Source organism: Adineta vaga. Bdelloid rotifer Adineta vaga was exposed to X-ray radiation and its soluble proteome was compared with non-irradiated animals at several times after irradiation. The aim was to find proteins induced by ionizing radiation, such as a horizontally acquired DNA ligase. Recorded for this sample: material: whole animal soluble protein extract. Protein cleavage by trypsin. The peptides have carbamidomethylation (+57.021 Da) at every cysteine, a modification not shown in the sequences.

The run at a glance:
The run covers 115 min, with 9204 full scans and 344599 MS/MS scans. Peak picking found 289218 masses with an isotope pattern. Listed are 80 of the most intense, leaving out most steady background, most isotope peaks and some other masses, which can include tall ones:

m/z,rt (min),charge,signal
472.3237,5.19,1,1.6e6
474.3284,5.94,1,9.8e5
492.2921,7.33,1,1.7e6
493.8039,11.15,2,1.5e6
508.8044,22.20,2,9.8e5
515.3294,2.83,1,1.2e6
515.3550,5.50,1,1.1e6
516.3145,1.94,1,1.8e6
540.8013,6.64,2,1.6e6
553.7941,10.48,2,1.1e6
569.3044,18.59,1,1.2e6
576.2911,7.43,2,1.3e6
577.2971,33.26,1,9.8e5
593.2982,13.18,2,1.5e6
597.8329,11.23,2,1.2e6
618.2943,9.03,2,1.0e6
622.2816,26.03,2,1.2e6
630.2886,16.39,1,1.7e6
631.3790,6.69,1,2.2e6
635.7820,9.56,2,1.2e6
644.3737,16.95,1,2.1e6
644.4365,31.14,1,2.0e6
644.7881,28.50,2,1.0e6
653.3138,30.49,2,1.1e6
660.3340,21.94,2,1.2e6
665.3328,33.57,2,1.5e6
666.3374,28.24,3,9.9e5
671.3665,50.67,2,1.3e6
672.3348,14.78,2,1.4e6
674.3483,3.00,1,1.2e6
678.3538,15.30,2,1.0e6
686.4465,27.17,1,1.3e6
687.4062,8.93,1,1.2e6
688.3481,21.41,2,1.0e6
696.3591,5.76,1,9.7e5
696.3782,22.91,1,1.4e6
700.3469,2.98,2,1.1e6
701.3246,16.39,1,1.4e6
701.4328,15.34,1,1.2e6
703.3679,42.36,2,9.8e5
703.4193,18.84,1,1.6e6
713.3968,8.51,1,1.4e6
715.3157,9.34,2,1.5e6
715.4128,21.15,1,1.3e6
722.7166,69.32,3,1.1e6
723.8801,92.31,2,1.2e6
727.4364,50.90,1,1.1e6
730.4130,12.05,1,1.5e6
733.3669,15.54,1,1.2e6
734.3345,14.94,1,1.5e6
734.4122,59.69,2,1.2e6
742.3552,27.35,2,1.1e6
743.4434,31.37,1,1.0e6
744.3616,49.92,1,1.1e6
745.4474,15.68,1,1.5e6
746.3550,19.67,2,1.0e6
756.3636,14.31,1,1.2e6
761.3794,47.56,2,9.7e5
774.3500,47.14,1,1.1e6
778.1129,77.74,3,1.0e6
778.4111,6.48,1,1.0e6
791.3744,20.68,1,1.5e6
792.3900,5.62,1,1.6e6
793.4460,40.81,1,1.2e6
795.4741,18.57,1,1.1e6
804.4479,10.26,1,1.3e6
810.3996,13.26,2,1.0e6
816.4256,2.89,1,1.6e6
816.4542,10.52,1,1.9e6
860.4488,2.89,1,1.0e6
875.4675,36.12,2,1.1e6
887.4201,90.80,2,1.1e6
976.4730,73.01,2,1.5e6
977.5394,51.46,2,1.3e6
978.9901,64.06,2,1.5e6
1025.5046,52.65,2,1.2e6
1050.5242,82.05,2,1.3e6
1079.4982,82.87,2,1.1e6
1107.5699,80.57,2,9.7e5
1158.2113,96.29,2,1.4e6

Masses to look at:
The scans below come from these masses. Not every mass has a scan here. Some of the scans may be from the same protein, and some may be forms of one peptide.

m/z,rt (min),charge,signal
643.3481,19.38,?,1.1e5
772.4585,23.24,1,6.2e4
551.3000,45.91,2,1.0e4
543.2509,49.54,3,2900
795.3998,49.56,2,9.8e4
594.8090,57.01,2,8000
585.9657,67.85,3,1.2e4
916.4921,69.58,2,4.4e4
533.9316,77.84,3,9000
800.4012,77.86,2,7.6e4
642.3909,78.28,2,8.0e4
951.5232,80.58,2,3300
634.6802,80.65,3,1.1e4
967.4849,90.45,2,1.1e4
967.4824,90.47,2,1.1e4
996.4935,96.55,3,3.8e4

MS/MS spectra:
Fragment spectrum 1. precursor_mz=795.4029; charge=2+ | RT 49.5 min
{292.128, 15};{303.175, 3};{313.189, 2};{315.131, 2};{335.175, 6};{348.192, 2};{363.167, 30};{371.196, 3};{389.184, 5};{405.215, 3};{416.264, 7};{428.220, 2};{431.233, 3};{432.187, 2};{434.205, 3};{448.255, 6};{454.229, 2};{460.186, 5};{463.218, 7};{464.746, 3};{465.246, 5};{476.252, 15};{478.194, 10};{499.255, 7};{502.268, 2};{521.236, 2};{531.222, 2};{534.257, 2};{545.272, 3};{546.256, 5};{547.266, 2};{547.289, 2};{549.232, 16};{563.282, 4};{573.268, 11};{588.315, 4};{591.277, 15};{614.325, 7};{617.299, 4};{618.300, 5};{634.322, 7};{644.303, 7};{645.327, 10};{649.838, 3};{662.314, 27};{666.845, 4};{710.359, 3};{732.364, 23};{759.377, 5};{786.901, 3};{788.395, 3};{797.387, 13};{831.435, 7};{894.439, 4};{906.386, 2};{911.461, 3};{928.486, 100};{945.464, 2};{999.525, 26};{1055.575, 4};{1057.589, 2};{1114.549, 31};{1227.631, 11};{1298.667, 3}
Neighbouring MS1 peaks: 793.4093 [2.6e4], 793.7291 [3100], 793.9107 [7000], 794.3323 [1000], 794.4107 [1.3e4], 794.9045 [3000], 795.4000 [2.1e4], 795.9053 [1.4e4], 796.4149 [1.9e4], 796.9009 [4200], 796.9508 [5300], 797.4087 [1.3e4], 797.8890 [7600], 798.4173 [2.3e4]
Proposed peptide: GAYALDAPVSGGDIGAR - near certain, 99%
From: Uncharacterized protein (EDS130_LOCUS740, A0A815F003, Adineta ricciae)
Explained peaks: 303.18 is y3 | 416.26 is y4 | 588.32 is y6 | 645.33 is y7 | 732.36 is y8 | 831.44 is y9 | 928.49 is y10 | 464.75 is y10 2+ | 999.53 is y11 | 1114.55 is y12 | 1227.63 is y13 | 614.33 is y13 2+ | 1298.67 is y14 | 649.84 is y14 2+ | 292.13 is b3 | 363.17 is b4 | 476.25 is b5 | 591.28 is b6 | 662.31 is b7 | 759.38 is b8 | 945.46 is b10 | 911.46 is y10-NH3 | 573.27 is b6-H2O | 644.30 is b7-H2O | 448.26 is a5 | 563.28 is a6 | 634.32 is a7 | 348.19 is internal YAL | 463.22 is internal YALD

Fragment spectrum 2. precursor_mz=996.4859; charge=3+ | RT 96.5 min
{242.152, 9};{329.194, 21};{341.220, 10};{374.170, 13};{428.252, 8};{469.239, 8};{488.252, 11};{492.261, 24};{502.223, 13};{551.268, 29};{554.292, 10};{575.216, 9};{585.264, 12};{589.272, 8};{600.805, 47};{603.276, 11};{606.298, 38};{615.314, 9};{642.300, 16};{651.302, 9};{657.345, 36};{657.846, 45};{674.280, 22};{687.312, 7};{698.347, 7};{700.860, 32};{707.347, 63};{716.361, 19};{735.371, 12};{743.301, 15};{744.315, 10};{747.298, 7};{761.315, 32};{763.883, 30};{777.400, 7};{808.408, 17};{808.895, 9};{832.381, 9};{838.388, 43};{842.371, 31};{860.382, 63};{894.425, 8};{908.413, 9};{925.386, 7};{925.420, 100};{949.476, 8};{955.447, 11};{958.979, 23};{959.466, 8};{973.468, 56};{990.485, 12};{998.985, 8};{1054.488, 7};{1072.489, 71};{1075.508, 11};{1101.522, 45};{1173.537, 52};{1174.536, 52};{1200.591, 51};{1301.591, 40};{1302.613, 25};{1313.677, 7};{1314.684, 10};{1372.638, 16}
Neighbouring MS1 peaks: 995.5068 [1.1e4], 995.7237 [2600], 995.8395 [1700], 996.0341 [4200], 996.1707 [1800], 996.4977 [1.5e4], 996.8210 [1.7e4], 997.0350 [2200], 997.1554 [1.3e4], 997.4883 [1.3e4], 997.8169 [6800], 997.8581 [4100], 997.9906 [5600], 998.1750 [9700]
Proposed peptide: unassigned

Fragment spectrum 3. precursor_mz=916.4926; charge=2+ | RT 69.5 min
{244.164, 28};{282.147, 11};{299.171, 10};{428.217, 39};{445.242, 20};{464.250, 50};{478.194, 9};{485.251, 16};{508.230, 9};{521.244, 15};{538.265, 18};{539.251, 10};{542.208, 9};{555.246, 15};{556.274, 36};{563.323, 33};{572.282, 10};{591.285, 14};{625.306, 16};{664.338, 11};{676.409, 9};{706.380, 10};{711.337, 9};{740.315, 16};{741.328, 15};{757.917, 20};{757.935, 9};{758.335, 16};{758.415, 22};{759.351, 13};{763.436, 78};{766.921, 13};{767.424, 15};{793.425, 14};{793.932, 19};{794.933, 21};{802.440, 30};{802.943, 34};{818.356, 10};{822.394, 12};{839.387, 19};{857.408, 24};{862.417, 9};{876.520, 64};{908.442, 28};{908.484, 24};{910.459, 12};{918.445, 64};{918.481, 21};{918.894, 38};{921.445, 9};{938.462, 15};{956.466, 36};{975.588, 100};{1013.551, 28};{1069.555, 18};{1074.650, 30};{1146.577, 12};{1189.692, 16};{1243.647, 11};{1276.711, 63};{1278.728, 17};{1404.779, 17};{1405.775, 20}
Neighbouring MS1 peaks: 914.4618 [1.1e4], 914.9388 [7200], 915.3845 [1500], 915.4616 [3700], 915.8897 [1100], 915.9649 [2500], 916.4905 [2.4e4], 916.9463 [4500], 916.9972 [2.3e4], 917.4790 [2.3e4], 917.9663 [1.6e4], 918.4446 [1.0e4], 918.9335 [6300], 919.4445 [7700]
Proposed peptide: EVAQQSDVVISIVGYPK - near certain, 99%
From: Uncharacterized protein (EDS130_LOCUS740, A0A815F003, Adineta ricciae)
Explained peaks: 244.16 is y2 | 464.25 is y4 | 563.32 is y5 | 676.41 is y6 | 763.44 is y7 | 876.52 is y8 | 975.59 is y9 | 1074.65 is y10 | 1189.69 is y11 | 1276.71 is y12 | 1404.78 is y13 | 766.92 is y14 2+ | 802.44 is y15 2+ | 428.22 is b4 | 556.27 is b5 | 758.34 is b7 | 857.41 is b8 | 956.47 is b9 | 1069.56 is b10 | 757.92 is y14-H2O 2+ | 758.42 is y14-NH3 2+ | 793.43 is y15-H2O 2+ | 793.93 is y15-NH3 2+ | 282.15 is b3-H2O | 538.27 is b5-H2O | 539.25 is b5-NH3 | 625.31 is b6-H2O | 740.32 is b7-H2O | 839.39 is b8-H2O | 938.46 is b9-H2O | 299.17 is internal VAQ | 767.42 is y14 2+ isotope | 802.94 is y15 2+ isotope | 1405.78 is y13 isotope

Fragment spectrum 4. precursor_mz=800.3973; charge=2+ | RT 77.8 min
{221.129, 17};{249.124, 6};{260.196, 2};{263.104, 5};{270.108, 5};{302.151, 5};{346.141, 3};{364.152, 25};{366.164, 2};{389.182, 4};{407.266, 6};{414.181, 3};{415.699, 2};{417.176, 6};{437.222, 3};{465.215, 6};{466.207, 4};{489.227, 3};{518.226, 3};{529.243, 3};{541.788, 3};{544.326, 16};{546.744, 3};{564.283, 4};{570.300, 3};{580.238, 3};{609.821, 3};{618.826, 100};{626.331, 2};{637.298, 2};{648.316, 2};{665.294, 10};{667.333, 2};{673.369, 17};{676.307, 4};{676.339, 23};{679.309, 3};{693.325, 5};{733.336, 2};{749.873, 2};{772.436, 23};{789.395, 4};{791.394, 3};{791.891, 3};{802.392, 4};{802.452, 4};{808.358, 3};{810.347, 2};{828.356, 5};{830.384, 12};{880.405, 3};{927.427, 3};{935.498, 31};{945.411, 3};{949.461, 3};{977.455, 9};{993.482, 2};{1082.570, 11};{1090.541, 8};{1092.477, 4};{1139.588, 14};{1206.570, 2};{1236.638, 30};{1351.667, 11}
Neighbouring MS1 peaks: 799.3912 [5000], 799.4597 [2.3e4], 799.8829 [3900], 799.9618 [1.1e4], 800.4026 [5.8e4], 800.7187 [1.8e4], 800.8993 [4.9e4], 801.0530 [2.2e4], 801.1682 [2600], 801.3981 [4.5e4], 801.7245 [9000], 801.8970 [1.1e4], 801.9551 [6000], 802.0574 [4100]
Proposed peptide: TFDPGFYVEHFIK - near certain, 99%
From: Uncharacterized protein (EDS130_LOCUS740, A0A815F003, Adineta ricciae)
Explained peaks: 260.20 is y2 | 407.27 is y3 | 544.33 is y4 | 673.37 is y5 | 772.44 is y6 | 935.50 is y7 | 1082.57 is y8 | 541.79 is y8 2+ | 1139.59 is y9 | 570.30 is y9 2+ | 1236.64 is y10 | 618.83 is y10 2+ | 1351.67 is y11 | 676.34 is y11 2+ | 749.87 is y12 2+ | 249.12 is b2 | 364.15 is b3 | 518.23 is b5 | 665.29 is b6 | 828.36 is b7 | 927.43 is b8 | 609.82 is y10-H2O 2+ | 667.33 is y11-H2O 2+ | 346.14 is b3-H2O | 810.35 is b7-H2O | 221.13 is a2 | 637.30 is a6 | 791.39 is precursor-H2O 2+ | 791.89 is precursor-NH3 2+ | 263.10 is internal FD | 270.11 is internal DPG | 302.15 is internal PGF | 414.18 is internal EHF | 417.18 is internal FDPG | 465.22 is internal PGFY | 529.24 is internal YVEH | 564.28 is internal PGFYV | 693.33 is internal PGFYVE

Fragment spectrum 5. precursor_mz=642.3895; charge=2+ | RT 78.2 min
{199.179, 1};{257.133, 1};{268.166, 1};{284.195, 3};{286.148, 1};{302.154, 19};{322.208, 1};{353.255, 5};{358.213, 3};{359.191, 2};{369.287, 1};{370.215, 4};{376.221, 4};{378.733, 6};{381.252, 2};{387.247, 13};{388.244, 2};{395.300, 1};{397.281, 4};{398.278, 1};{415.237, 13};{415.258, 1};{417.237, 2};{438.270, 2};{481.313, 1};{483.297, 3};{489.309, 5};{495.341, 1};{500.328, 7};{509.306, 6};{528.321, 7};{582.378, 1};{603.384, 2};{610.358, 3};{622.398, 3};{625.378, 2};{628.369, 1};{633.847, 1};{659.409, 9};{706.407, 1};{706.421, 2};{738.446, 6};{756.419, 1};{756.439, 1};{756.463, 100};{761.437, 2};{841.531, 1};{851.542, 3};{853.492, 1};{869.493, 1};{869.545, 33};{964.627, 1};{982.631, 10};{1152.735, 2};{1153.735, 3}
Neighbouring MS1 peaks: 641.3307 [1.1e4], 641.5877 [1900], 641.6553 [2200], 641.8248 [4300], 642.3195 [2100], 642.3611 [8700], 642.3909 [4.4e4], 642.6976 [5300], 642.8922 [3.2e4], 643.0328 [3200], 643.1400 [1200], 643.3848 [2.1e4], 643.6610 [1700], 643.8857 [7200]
Proposed peptide: MGLILPGLIQTK - near certain, 99%
From: a variant or close relative of Uncharacterized protein (EDS130_LOCUS740, A0A815F003, Adineta ricciae)
Explained peaks: 376.22 is y3 | 659.41 is y6 | 756.46 is y7 | 378.73 is y7 2+ | 869.55 is y8 | 982.63 is y9 | 1152.74 is y11 | 302.15 is b3 | 415.24 is b4 | 528.32 is b5 | 625.38 is b6 | 358.21 is y3-H2O | 359.19 is y3-NH3 | 738.45 is y7-H2O | 851.54 is y8-H2O | 964.63 is y9-H2O | 500.33 is a5 | 268.17 is internal LPG | 284.20 is internal GLI | 381.25 is internal ILPG | 397.28 is internal GLIL | 509.31 is internal PGLIQ | 610.36 is internal PGLIQT

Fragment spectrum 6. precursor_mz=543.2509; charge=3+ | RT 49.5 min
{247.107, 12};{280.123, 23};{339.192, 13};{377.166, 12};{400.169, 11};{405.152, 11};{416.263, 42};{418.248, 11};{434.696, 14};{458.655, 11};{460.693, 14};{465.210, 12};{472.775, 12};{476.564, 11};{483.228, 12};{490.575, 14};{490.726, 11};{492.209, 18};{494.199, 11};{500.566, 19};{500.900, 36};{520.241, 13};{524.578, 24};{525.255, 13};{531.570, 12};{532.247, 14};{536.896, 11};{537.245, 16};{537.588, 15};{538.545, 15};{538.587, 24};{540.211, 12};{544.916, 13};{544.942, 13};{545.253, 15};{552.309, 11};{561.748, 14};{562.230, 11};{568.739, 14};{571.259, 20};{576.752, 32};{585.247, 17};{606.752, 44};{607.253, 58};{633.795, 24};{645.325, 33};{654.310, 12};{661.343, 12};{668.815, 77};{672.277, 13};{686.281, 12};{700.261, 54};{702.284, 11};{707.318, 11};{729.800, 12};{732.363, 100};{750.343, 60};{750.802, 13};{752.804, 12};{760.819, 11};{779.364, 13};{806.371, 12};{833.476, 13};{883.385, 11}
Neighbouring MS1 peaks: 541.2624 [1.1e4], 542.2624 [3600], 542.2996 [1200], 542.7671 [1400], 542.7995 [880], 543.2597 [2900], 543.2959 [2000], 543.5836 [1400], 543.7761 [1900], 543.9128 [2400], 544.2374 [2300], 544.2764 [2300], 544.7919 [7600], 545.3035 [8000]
Proposed peptide: GAYALDAPVSGGDIGAR plus a calcium ion in place of two protons (+37.947 Da), site not determined - toss-up, 40%
From: Uncharacterized protein (EDS130_LOCUS740, A0A815F003, Adineta ricciae), if the peptide is right
Explained peaks: 416.26 is y4 | 645.33 is y7 | 732.36 is y8 | 576.75 is y12 2+ | 668.82 is y14 2+ | 750.34 is y15 2+ | 500.57 is y15 3+ | 700.26 is b7 | 537.25 is precursor-H2O 3+

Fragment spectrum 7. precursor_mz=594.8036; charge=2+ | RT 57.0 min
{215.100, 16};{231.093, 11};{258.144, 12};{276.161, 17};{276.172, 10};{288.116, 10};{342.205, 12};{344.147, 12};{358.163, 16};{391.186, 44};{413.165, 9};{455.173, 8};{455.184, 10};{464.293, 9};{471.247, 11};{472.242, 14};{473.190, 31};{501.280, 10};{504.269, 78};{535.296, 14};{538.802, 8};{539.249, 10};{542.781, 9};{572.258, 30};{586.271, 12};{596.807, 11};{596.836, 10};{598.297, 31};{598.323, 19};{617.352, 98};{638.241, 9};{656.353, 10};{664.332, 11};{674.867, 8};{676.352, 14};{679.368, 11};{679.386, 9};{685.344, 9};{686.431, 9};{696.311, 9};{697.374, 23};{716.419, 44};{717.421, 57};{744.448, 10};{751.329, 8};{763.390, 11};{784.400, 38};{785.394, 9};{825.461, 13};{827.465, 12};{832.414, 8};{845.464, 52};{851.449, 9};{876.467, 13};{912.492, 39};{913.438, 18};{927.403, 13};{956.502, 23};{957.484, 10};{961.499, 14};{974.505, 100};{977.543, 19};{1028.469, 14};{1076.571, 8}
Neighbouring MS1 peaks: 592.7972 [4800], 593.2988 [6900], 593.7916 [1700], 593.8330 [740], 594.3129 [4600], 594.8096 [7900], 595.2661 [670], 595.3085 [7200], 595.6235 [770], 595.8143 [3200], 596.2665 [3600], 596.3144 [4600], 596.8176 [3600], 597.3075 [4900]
Proposed peptide: unknown

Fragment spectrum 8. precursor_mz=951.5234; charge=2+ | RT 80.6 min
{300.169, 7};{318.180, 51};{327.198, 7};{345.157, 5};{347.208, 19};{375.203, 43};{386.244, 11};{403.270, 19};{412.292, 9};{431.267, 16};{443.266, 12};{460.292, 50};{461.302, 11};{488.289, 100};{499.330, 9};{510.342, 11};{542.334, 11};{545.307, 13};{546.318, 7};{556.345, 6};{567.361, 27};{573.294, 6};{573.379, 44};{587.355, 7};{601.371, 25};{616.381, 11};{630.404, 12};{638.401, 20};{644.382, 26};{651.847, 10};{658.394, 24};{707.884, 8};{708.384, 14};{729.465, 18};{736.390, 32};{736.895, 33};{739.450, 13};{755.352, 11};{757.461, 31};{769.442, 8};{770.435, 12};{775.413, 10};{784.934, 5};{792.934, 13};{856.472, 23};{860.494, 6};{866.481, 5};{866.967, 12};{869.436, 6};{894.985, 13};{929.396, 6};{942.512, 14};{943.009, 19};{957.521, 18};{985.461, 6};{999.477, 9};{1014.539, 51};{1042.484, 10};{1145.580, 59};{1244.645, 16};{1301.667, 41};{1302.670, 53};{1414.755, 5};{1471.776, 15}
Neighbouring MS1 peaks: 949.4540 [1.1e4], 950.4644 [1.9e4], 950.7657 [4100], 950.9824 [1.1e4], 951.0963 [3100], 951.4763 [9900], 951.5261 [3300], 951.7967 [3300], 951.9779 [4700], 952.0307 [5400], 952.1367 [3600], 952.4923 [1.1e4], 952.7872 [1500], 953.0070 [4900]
Proposed peptide: IGFIGIGVMGTSMAGHLIK - near certain, 99%
From: Uncharacterized protein (EDS130_LOCUS740, A0A815F003, Adineta ricciae)
Explained peaks: 510.34 is y4 | 567.36 is y5 | 638.40 is y6 | 769.44 is y7 | 856.47 is y8 | 957.52 is y9 | 1014.54 is y10 | 1145.58 is y11 | 573.29 is y11 2+ | 1244.65 is y12 | 1301.67 is y13 | 1414.76 is y14 | 707.88 is y14 2+ | 1471.78 is y15 | 736.39 is y15 2+ | 792.93 is y16 2+ | 866.48 is y17 2+ | 894.99 is y18 2+ | 318.18 is b3 | 431.27 is b4 | 488.29 is b5 | 601.37 is b6 | 658.39 is b7 | 757.46 is b8 | 300.17 is b3-H2O | 739.45 is b8-H2O | 403.27 is a4 | 460.29 is a5 | 573.38 is a6 | 729.47 is a8 | 942.51 is precursor-H2O 2+ | 943.01 is precursor-NH3 2+ | 345.16 is internal GVMG | 375.20 is internal GFIG | 736.90 is y15 2+ isotope | 1302.67 is y13 isotope

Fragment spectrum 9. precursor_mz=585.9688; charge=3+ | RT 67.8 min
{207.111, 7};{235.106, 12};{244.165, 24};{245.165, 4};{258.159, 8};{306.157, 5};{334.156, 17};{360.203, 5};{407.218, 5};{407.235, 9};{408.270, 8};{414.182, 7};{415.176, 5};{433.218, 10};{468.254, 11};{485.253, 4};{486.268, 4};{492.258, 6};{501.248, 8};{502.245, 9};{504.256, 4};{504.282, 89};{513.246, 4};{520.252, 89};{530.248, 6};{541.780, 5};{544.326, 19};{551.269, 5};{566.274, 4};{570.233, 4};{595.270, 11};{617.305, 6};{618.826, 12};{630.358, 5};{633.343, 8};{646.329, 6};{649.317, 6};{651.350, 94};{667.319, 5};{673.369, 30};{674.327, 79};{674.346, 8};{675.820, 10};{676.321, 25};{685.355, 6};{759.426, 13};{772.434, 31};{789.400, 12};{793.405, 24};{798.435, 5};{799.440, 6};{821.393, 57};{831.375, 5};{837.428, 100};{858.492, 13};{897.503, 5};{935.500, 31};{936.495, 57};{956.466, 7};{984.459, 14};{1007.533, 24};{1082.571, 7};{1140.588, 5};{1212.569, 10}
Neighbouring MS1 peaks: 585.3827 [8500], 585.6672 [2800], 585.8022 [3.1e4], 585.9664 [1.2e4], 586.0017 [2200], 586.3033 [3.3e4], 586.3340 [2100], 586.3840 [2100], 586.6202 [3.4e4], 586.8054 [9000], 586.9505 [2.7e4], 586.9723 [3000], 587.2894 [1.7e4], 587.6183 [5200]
Relative to scan 4, the neutral mass is about 156.10 Da heavier. The peaks in common include scan 4's y4, y5, y6, y7, y8 and y10 2+. Moved by the same mass: scan 4's b3 to 520.25 (b4 here), b5 to 674.33 (b6 here), b6 to 821.39 (b7 here), b7 to 984.46 (b8 here).
Proposed peptide: RTFDPGFYVEHFIK - near certain, 99%
From: Uncharacterized protein (EDS130_LOCUS740, A0A815F003, Adineta ricciae)
Explained peaks: 544.33 is y4 | 673.37 is y5 | 772.43 is y6 | 935.50 is y7 | 468.25 is y7 2+ | 1082.57 is y8 | 618.83 is y10 2+ | 258.16 is b2 | 520.25 is b4 | 617.31 is b5 | 674.33 is b6 | 821.39 is b7 | 984.46 is b8 | 1212.57 is b10 | 502.25 is b4-H2O | 492.26 is a4 | 646.33 is a6 | 793.41 is a7 | 956.47 is a8 | 513.25 is internal VEHF
Probably mixed in: YAVWFPYPK (2+, m/z 585.80): 235.11 is b2 | 244.17 is y2 | 504.28 is y4 | 651.35 is y5 | 837.43 is y6 | 936.50 is y7 | 1007.53 is y8

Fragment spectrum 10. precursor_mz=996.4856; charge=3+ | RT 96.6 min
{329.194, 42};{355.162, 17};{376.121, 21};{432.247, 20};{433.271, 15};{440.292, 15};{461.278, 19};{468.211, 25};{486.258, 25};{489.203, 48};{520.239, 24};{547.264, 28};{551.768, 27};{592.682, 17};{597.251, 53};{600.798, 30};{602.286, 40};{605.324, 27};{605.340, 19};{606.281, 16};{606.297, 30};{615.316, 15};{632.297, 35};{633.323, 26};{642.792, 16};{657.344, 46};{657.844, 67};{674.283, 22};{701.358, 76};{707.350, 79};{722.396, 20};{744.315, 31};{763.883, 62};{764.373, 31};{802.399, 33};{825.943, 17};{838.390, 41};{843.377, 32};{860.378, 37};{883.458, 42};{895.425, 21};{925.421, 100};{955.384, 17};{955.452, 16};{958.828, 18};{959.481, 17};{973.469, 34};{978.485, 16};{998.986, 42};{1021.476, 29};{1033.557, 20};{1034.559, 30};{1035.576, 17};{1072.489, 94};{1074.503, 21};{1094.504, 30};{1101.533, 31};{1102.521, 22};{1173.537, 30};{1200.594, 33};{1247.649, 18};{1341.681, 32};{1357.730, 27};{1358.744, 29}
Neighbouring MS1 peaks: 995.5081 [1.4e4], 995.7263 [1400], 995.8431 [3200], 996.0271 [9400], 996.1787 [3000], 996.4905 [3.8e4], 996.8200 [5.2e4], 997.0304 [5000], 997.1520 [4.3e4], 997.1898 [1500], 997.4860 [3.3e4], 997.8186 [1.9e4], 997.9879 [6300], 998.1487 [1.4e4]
Proposed peptide: unassigned

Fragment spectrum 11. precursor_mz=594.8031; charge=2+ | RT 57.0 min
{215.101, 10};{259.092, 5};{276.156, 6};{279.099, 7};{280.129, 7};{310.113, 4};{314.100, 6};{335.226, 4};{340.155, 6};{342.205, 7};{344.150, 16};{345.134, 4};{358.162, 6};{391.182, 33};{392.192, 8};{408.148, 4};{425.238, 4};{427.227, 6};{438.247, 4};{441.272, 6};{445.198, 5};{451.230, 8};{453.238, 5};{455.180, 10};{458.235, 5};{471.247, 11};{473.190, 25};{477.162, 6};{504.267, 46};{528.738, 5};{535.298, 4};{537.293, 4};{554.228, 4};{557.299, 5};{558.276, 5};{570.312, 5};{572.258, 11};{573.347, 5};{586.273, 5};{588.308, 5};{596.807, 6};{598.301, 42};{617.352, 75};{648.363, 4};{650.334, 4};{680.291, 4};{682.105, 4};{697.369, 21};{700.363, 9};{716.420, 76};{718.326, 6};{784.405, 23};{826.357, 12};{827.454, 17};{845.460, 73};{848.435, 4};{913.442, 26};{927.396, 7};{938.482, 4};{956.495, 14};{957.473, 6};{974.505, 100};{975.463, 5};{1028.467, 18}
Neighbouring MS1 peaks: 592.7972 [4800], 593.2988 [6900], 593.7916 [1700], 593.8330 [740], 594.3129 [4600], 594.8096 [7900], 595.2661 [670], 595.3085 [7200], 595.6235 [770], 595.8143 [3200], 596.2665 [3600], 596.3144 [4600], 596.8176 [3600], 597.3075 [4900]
Proposed peptide: none found

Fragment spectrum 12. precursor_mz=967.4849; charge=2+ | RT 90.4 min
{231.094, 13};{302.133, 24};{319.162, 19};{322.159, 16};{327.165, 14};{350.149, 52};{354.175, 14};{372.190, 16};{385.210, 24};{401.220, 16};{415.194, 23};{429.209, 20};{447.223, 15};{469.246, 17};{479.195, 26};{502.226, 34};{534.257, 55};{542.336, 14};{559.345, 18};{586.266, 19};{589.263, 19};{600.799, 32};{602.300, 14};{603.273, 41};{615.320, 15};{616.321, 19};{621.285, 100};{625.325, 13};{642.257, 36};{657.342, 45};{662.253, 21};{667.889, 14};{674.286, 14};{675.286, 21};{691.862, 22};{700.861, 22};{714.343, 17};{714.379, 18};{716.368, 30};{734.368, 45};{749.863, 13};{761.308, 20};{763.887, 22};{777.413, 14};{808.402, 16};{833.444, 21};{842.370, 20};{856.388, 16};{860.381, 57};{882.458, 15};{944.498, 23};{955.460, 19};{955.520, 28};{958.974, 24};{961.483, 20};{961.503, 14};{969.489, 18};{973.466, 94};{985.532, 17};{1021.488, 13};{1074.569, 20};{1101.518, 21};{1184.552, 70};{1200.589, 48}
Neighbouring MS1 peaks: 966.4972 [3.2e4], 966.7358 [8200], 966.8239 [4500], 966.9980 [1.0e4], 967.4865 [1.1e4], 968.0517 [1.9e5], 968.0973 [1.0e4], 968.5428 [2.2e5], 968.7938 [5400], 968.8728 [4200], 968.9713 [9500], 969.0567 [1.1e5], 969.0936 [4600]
Proposed peptide: VGLDCESVIQVLSSGAAQT - near certain, 99%
From: Uncharacterized protein (EDS130_LOCUS740, A0A815F003, Adineta ricciae)
Explained peaks: 319.16 is y3 | 447.22 is y5 | 534.26 is y6 | 621.29 is y7 | 734.37 is y8 | 833.44 is y9 | 961.50 is y10 | 1074.57 is y11 | 385.21 is b4 | 674.29 is b6 | 761.31 is b7 | 860.38 is b8 | 973.47 is b9 | 1101.52 is b10 | 1200.59 is b11 | 231.09 is y2-NH3 | 302.13 is y3-NH3 | 372.19 is y4-H2O | 429.21 is y5-H2O | 603.27 is y7-H2O | 716.37 is y8-H2O | 842.37 is b8-H2O | 955.46 is b9-H2O | 958.97 is precursor-NH3 2+

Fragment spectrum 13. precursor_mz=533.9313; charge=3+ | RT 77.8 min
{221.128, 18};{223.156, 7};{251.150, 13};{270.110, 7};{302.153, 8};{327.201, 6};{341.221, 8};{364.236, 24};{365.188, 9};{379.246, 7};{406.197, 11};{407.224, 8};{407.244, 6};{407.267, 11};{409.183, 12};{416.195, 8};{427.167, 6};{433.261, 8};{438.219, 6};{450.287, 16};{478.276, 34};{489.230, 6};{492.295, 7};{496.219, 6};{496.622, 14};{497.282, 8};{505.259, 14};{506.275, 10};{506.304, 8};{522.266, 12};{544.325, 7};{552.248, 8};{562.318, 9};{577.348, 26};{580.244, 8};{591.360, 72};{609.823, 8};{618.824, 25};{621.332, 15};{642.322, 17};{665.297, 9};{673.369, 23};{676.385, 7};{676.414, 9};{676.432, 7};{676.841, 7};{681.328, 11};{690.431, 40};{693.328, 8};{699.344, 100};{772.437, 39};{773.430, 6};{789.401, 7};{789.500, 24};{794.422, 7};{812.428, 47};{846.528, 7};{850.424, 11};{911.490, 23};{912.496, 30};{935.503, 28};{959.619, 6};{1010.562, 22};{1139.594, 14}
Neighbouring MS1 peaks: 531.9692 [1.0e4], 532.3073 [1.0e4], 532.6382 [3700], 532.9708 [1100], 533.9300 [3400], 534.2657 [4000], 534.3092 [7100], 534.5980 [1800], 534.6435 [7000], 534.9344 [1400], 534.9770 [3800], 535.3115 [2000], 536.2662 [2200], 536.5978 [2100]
Same neutral mass as scan 4, in a different charge state and at about the same time. Recurring here: scan 4's b6, y3, y4, y5, y6, y7, y9 and y10 2+.
Proposed peptide: TFDPGFYVEHFIK - near certain, 99%
From: Uncharacterized protein (EDS130_LOCUS740, A0A815F003, Adineta ricciae)
Explained peaks: 407.27 is y3 | 544.33 is y4 | 673.37 is y5 | 772.44 is y6 | 935.50 is y7 | 1139.59 is y9 | 618.82 is y10 2+ | 665.30 is b6 | 609.82 is y10-H2O 2+ | 221.13 is a2

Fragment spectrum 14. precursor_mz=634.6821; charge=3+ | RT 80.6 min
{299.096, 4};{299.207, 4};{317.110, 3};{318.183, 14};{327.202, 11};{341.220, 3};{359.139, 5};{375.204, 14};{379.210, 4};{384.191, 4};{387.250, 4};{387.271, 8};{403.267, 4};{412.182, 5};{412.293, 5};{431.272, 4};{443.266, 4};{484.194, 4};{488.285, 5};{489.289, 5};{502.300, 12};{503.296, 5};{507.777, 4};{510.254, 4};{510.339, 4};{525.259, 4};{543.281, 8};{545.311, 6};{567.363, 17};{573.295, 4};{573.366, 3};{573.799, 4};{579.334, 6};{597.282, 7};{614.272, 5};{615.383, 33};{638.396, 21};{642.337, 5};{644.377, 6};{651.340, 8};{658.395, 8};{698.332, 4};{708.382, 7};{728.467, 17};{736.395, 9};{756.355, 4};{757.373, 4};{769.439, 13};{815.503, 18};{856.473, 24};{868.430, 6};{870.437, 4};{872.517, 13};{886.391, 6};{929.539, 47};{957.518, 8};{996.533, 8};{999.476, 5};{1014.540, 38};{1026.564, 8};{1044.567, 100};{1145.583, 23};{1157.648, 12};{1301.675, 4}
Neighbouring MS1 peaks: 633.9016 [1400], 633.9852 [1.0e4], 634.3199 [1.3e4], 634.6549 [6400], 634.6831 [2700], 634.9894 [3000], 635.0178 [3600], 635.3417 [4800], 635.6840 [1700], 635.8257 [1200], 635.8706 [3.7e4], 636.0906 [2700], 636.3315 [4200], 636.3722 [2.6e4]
The same neutral mass as scan 8, in a different charge state and at about the same time. The peaks in common include scan 8's y7, y8, y9, y10, y11, y11 2+, y13 and y15 2+.
Proposed peptide: IGFIGIGVMGTSMAGHLIK - near certain, 99%
From: Uncharacterized protein (EDS130_LOCUS740, A0A815F003, Adineta ricciae)
Explained peaks: 510.34 is y4 | 567.36 is y5 | 638.40 is y6 | 769.44 is y7 | 856.47 is y8 | 957.52 is y9 | 1014.54 is y10 | 507.78 is y10 2+ | 1145.58 is y11 | 573.30 is y11 2+ | 1301.68 is y13 | 651.34 is y13 2+ | 736.40 is y15 2+ | 318.18 is b3 | 431.27 is b4 | 488.29 is b5 | 658.40 is b7 | 996.53 is y10-H2O | 642.34 is y13-H2O 2+ | 327.20 is internal GIGV | 341.22 is internal IGIG | 375.20 is internal GFIG | 379.21 is internal AGHL | 573.80 is y11 2+ isotope

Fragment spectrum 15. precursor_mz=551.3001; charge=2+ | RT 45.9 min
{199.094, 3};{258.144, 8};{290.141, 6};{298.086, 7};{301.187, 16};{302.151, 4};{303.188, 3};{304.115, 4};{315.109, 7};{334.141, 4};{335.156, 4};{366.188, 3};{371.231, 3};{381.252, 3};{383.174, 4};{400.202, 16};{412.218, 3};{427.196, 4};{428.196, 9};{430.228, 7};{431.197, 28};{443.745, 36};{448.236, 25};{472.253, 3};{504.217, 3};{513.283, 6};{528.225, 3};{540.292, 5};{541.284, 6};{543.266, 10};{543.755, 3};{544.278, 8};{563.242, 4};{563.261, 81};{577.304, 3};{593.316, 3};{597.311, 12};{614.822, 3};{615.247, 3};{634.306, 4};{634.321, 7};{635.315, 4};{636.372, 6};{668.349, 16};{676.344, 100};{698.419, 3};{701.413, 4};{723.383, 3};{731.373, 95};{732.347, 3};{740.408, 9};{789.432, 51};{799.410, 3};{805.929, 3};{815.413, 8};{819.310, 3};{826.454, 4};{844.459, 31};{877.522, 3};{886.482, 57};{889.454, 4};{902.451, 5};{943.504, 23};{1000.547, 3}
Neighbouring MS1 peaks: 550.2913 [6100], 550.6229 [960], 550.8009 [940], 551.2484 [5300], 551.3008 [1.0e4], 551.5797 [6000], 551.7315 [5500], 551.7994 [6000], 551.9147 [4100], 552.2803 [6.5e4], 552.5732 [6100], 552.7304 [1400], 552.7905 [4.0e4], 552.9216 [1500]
Proposed peptide: TGVLPGFEPGK - very likely, 95%
From: Uncharacterized protein (EDS130_LOCUS740, A0A815F003, Adineta ricciae)
Explained peaks: 301.19 is y3 | 430.23 is y4 | 577.30 is y5 | 634.32 is y6 | 731.37 is y7 | 366.19 is y7 2+ | 844.46 is y8 | 1000.55 is y10 | 258.14 is b3 | 371.23 is b4 | 412.22 is y4-H2O | 826.45 is y8-H2O | 302.15 is internal PGF | 334.14 is internal GFE
Probably mixed in: CGPLIDLCR (2+, m/z 552.27): 428.20 is b4 | 448.24 is y3 | 541.28 is b5 | 563.26 is y4 | 676.34 is y5 | 789.43 is y6 | 886.48 is y7 | 943.50 is y8

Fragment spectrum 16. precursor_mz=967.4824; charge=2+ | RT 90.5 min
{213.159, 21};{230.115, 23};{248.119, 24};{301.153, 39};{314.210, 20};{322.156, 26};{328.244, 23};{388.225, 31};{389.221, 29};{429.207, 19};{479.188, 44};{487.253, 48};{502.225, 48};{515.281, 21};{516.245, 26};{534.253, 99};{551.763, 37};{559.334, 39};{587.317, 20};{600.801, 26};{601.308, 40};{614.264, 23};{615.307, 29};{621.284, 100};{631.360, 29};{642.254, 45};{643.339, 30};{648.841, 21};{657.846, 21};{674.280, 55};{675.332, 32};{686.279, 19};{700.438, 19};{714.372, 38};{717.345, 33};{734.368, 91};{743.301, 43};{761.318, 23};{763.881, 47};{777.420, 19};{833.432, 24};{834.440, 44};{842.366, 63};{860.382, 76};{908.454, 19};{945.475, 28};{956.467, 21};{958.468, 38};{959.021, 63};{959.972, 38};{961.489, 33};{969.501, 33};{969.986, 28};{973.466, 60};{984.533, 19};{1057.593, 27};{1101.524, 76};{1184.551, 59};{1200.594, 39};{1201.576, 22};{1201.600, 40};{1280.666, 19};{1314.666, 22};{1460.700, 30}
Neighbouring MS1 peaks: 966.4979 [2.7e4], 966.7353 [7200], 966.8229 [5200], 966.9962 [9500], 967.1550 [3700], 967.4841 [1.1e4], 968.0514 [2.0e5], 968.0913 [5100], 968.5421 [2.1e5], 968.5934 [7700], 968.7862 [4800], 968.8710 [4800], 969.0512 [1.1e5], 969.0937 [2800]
Same precursor as scan 12 and at about the same time. Recurring here: that scan's b9, b10, b11, y6, y7, y8, y9 and y10.
Proposed peptide: VGLDCESVIQVLSSGAAQT - very likely, 90%
From: Uncharacterized protein (EDS130_LOCUS740, A0A815F003, Adineta ricciae)
Explained peaks: 534.25 is y6 | 621.28 is y7 | 734.37 is y8 | 833.43 is y9 | 961.49 is y10 | 674.28 is b6 | 761.32 is b7 | 860.38 is b8 | 973.47 is b9 | 1101.52 is b10 | 1200.59 is b11 | 230.12 is y2-H2O | 301.15 is y3-H2O | 429.21 is y5-H2O | 516.25 is y6-H2O | 717.35 is y8-NH3 | 743.30 is b7-H2O | 842.37 is b8-H2O | 945.48 is a9 | 958.47 is precursor-H2O 2+ | 213.16 is internal VI | 1201.60 is b11 isotope

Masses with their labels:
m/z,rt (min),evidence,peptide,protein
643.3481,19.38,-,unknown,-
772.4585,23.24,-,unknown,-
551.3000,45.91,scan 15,TGVLPGFEPGK,Uncharacterized protein (A0A815F003)
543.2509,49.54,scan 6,GAYALDAPVSGGDIGAR with a calcium ion in place of two protons (+37.947 Da) (unlocalised) (only a guess),"Uncharacterized protein (A0A815F003), if the peptide is right"
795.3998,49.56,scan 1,GAYALDAPVSGGDIGAR,Uncharacterized protein (A0A815F003)
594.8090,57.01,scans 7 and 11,unknown,-
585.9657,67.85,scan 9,RTFDPGFYVEHFIK,Uncharacterized protein (A0A815F003)
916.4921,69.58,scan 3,EVAQQSDVVISIVGYPK,Uncharacterized protein (A0A815F003)
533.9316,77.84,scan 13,TFDPGFYVEHFIK,Uncharacterized protein (A0A815F003)
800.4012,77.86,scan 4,TFDPGFYVEHFIK,Uncharacterized protein (A0A815F003)
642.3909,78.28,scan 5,MGLILPGLIQTK,a variant or close relative of Uncharacterized protein (A0A815F003)
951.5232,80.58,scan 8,IGFIGIGVMGTSMAGHLIK,Uncharacterized protein (A0A815F003)
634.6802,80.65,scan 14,IGFIGIGVMGTSMAGHLIK,Uncharacterized protein (A0A815F003)
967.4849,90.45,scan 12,VGLDCESVIQVLSSGAAQT,Uncharacterized protein (A0A815F003)
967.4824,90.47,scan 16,VGLDCESVIQVLSSGAAQT,Uncharacterized protein (A0A815F003)
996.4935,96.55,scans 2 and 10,unknown,-

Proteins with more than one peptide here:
- Scans 1, 3, 4, 5, 8, 9, 12, 13, 14, 15 and 16: 8 peptides of Uncharacterized protein (EDS130_LOCUS740, A0A815F003, Adineta ricciae) or of its close relatives. Scan 6 may belong here too.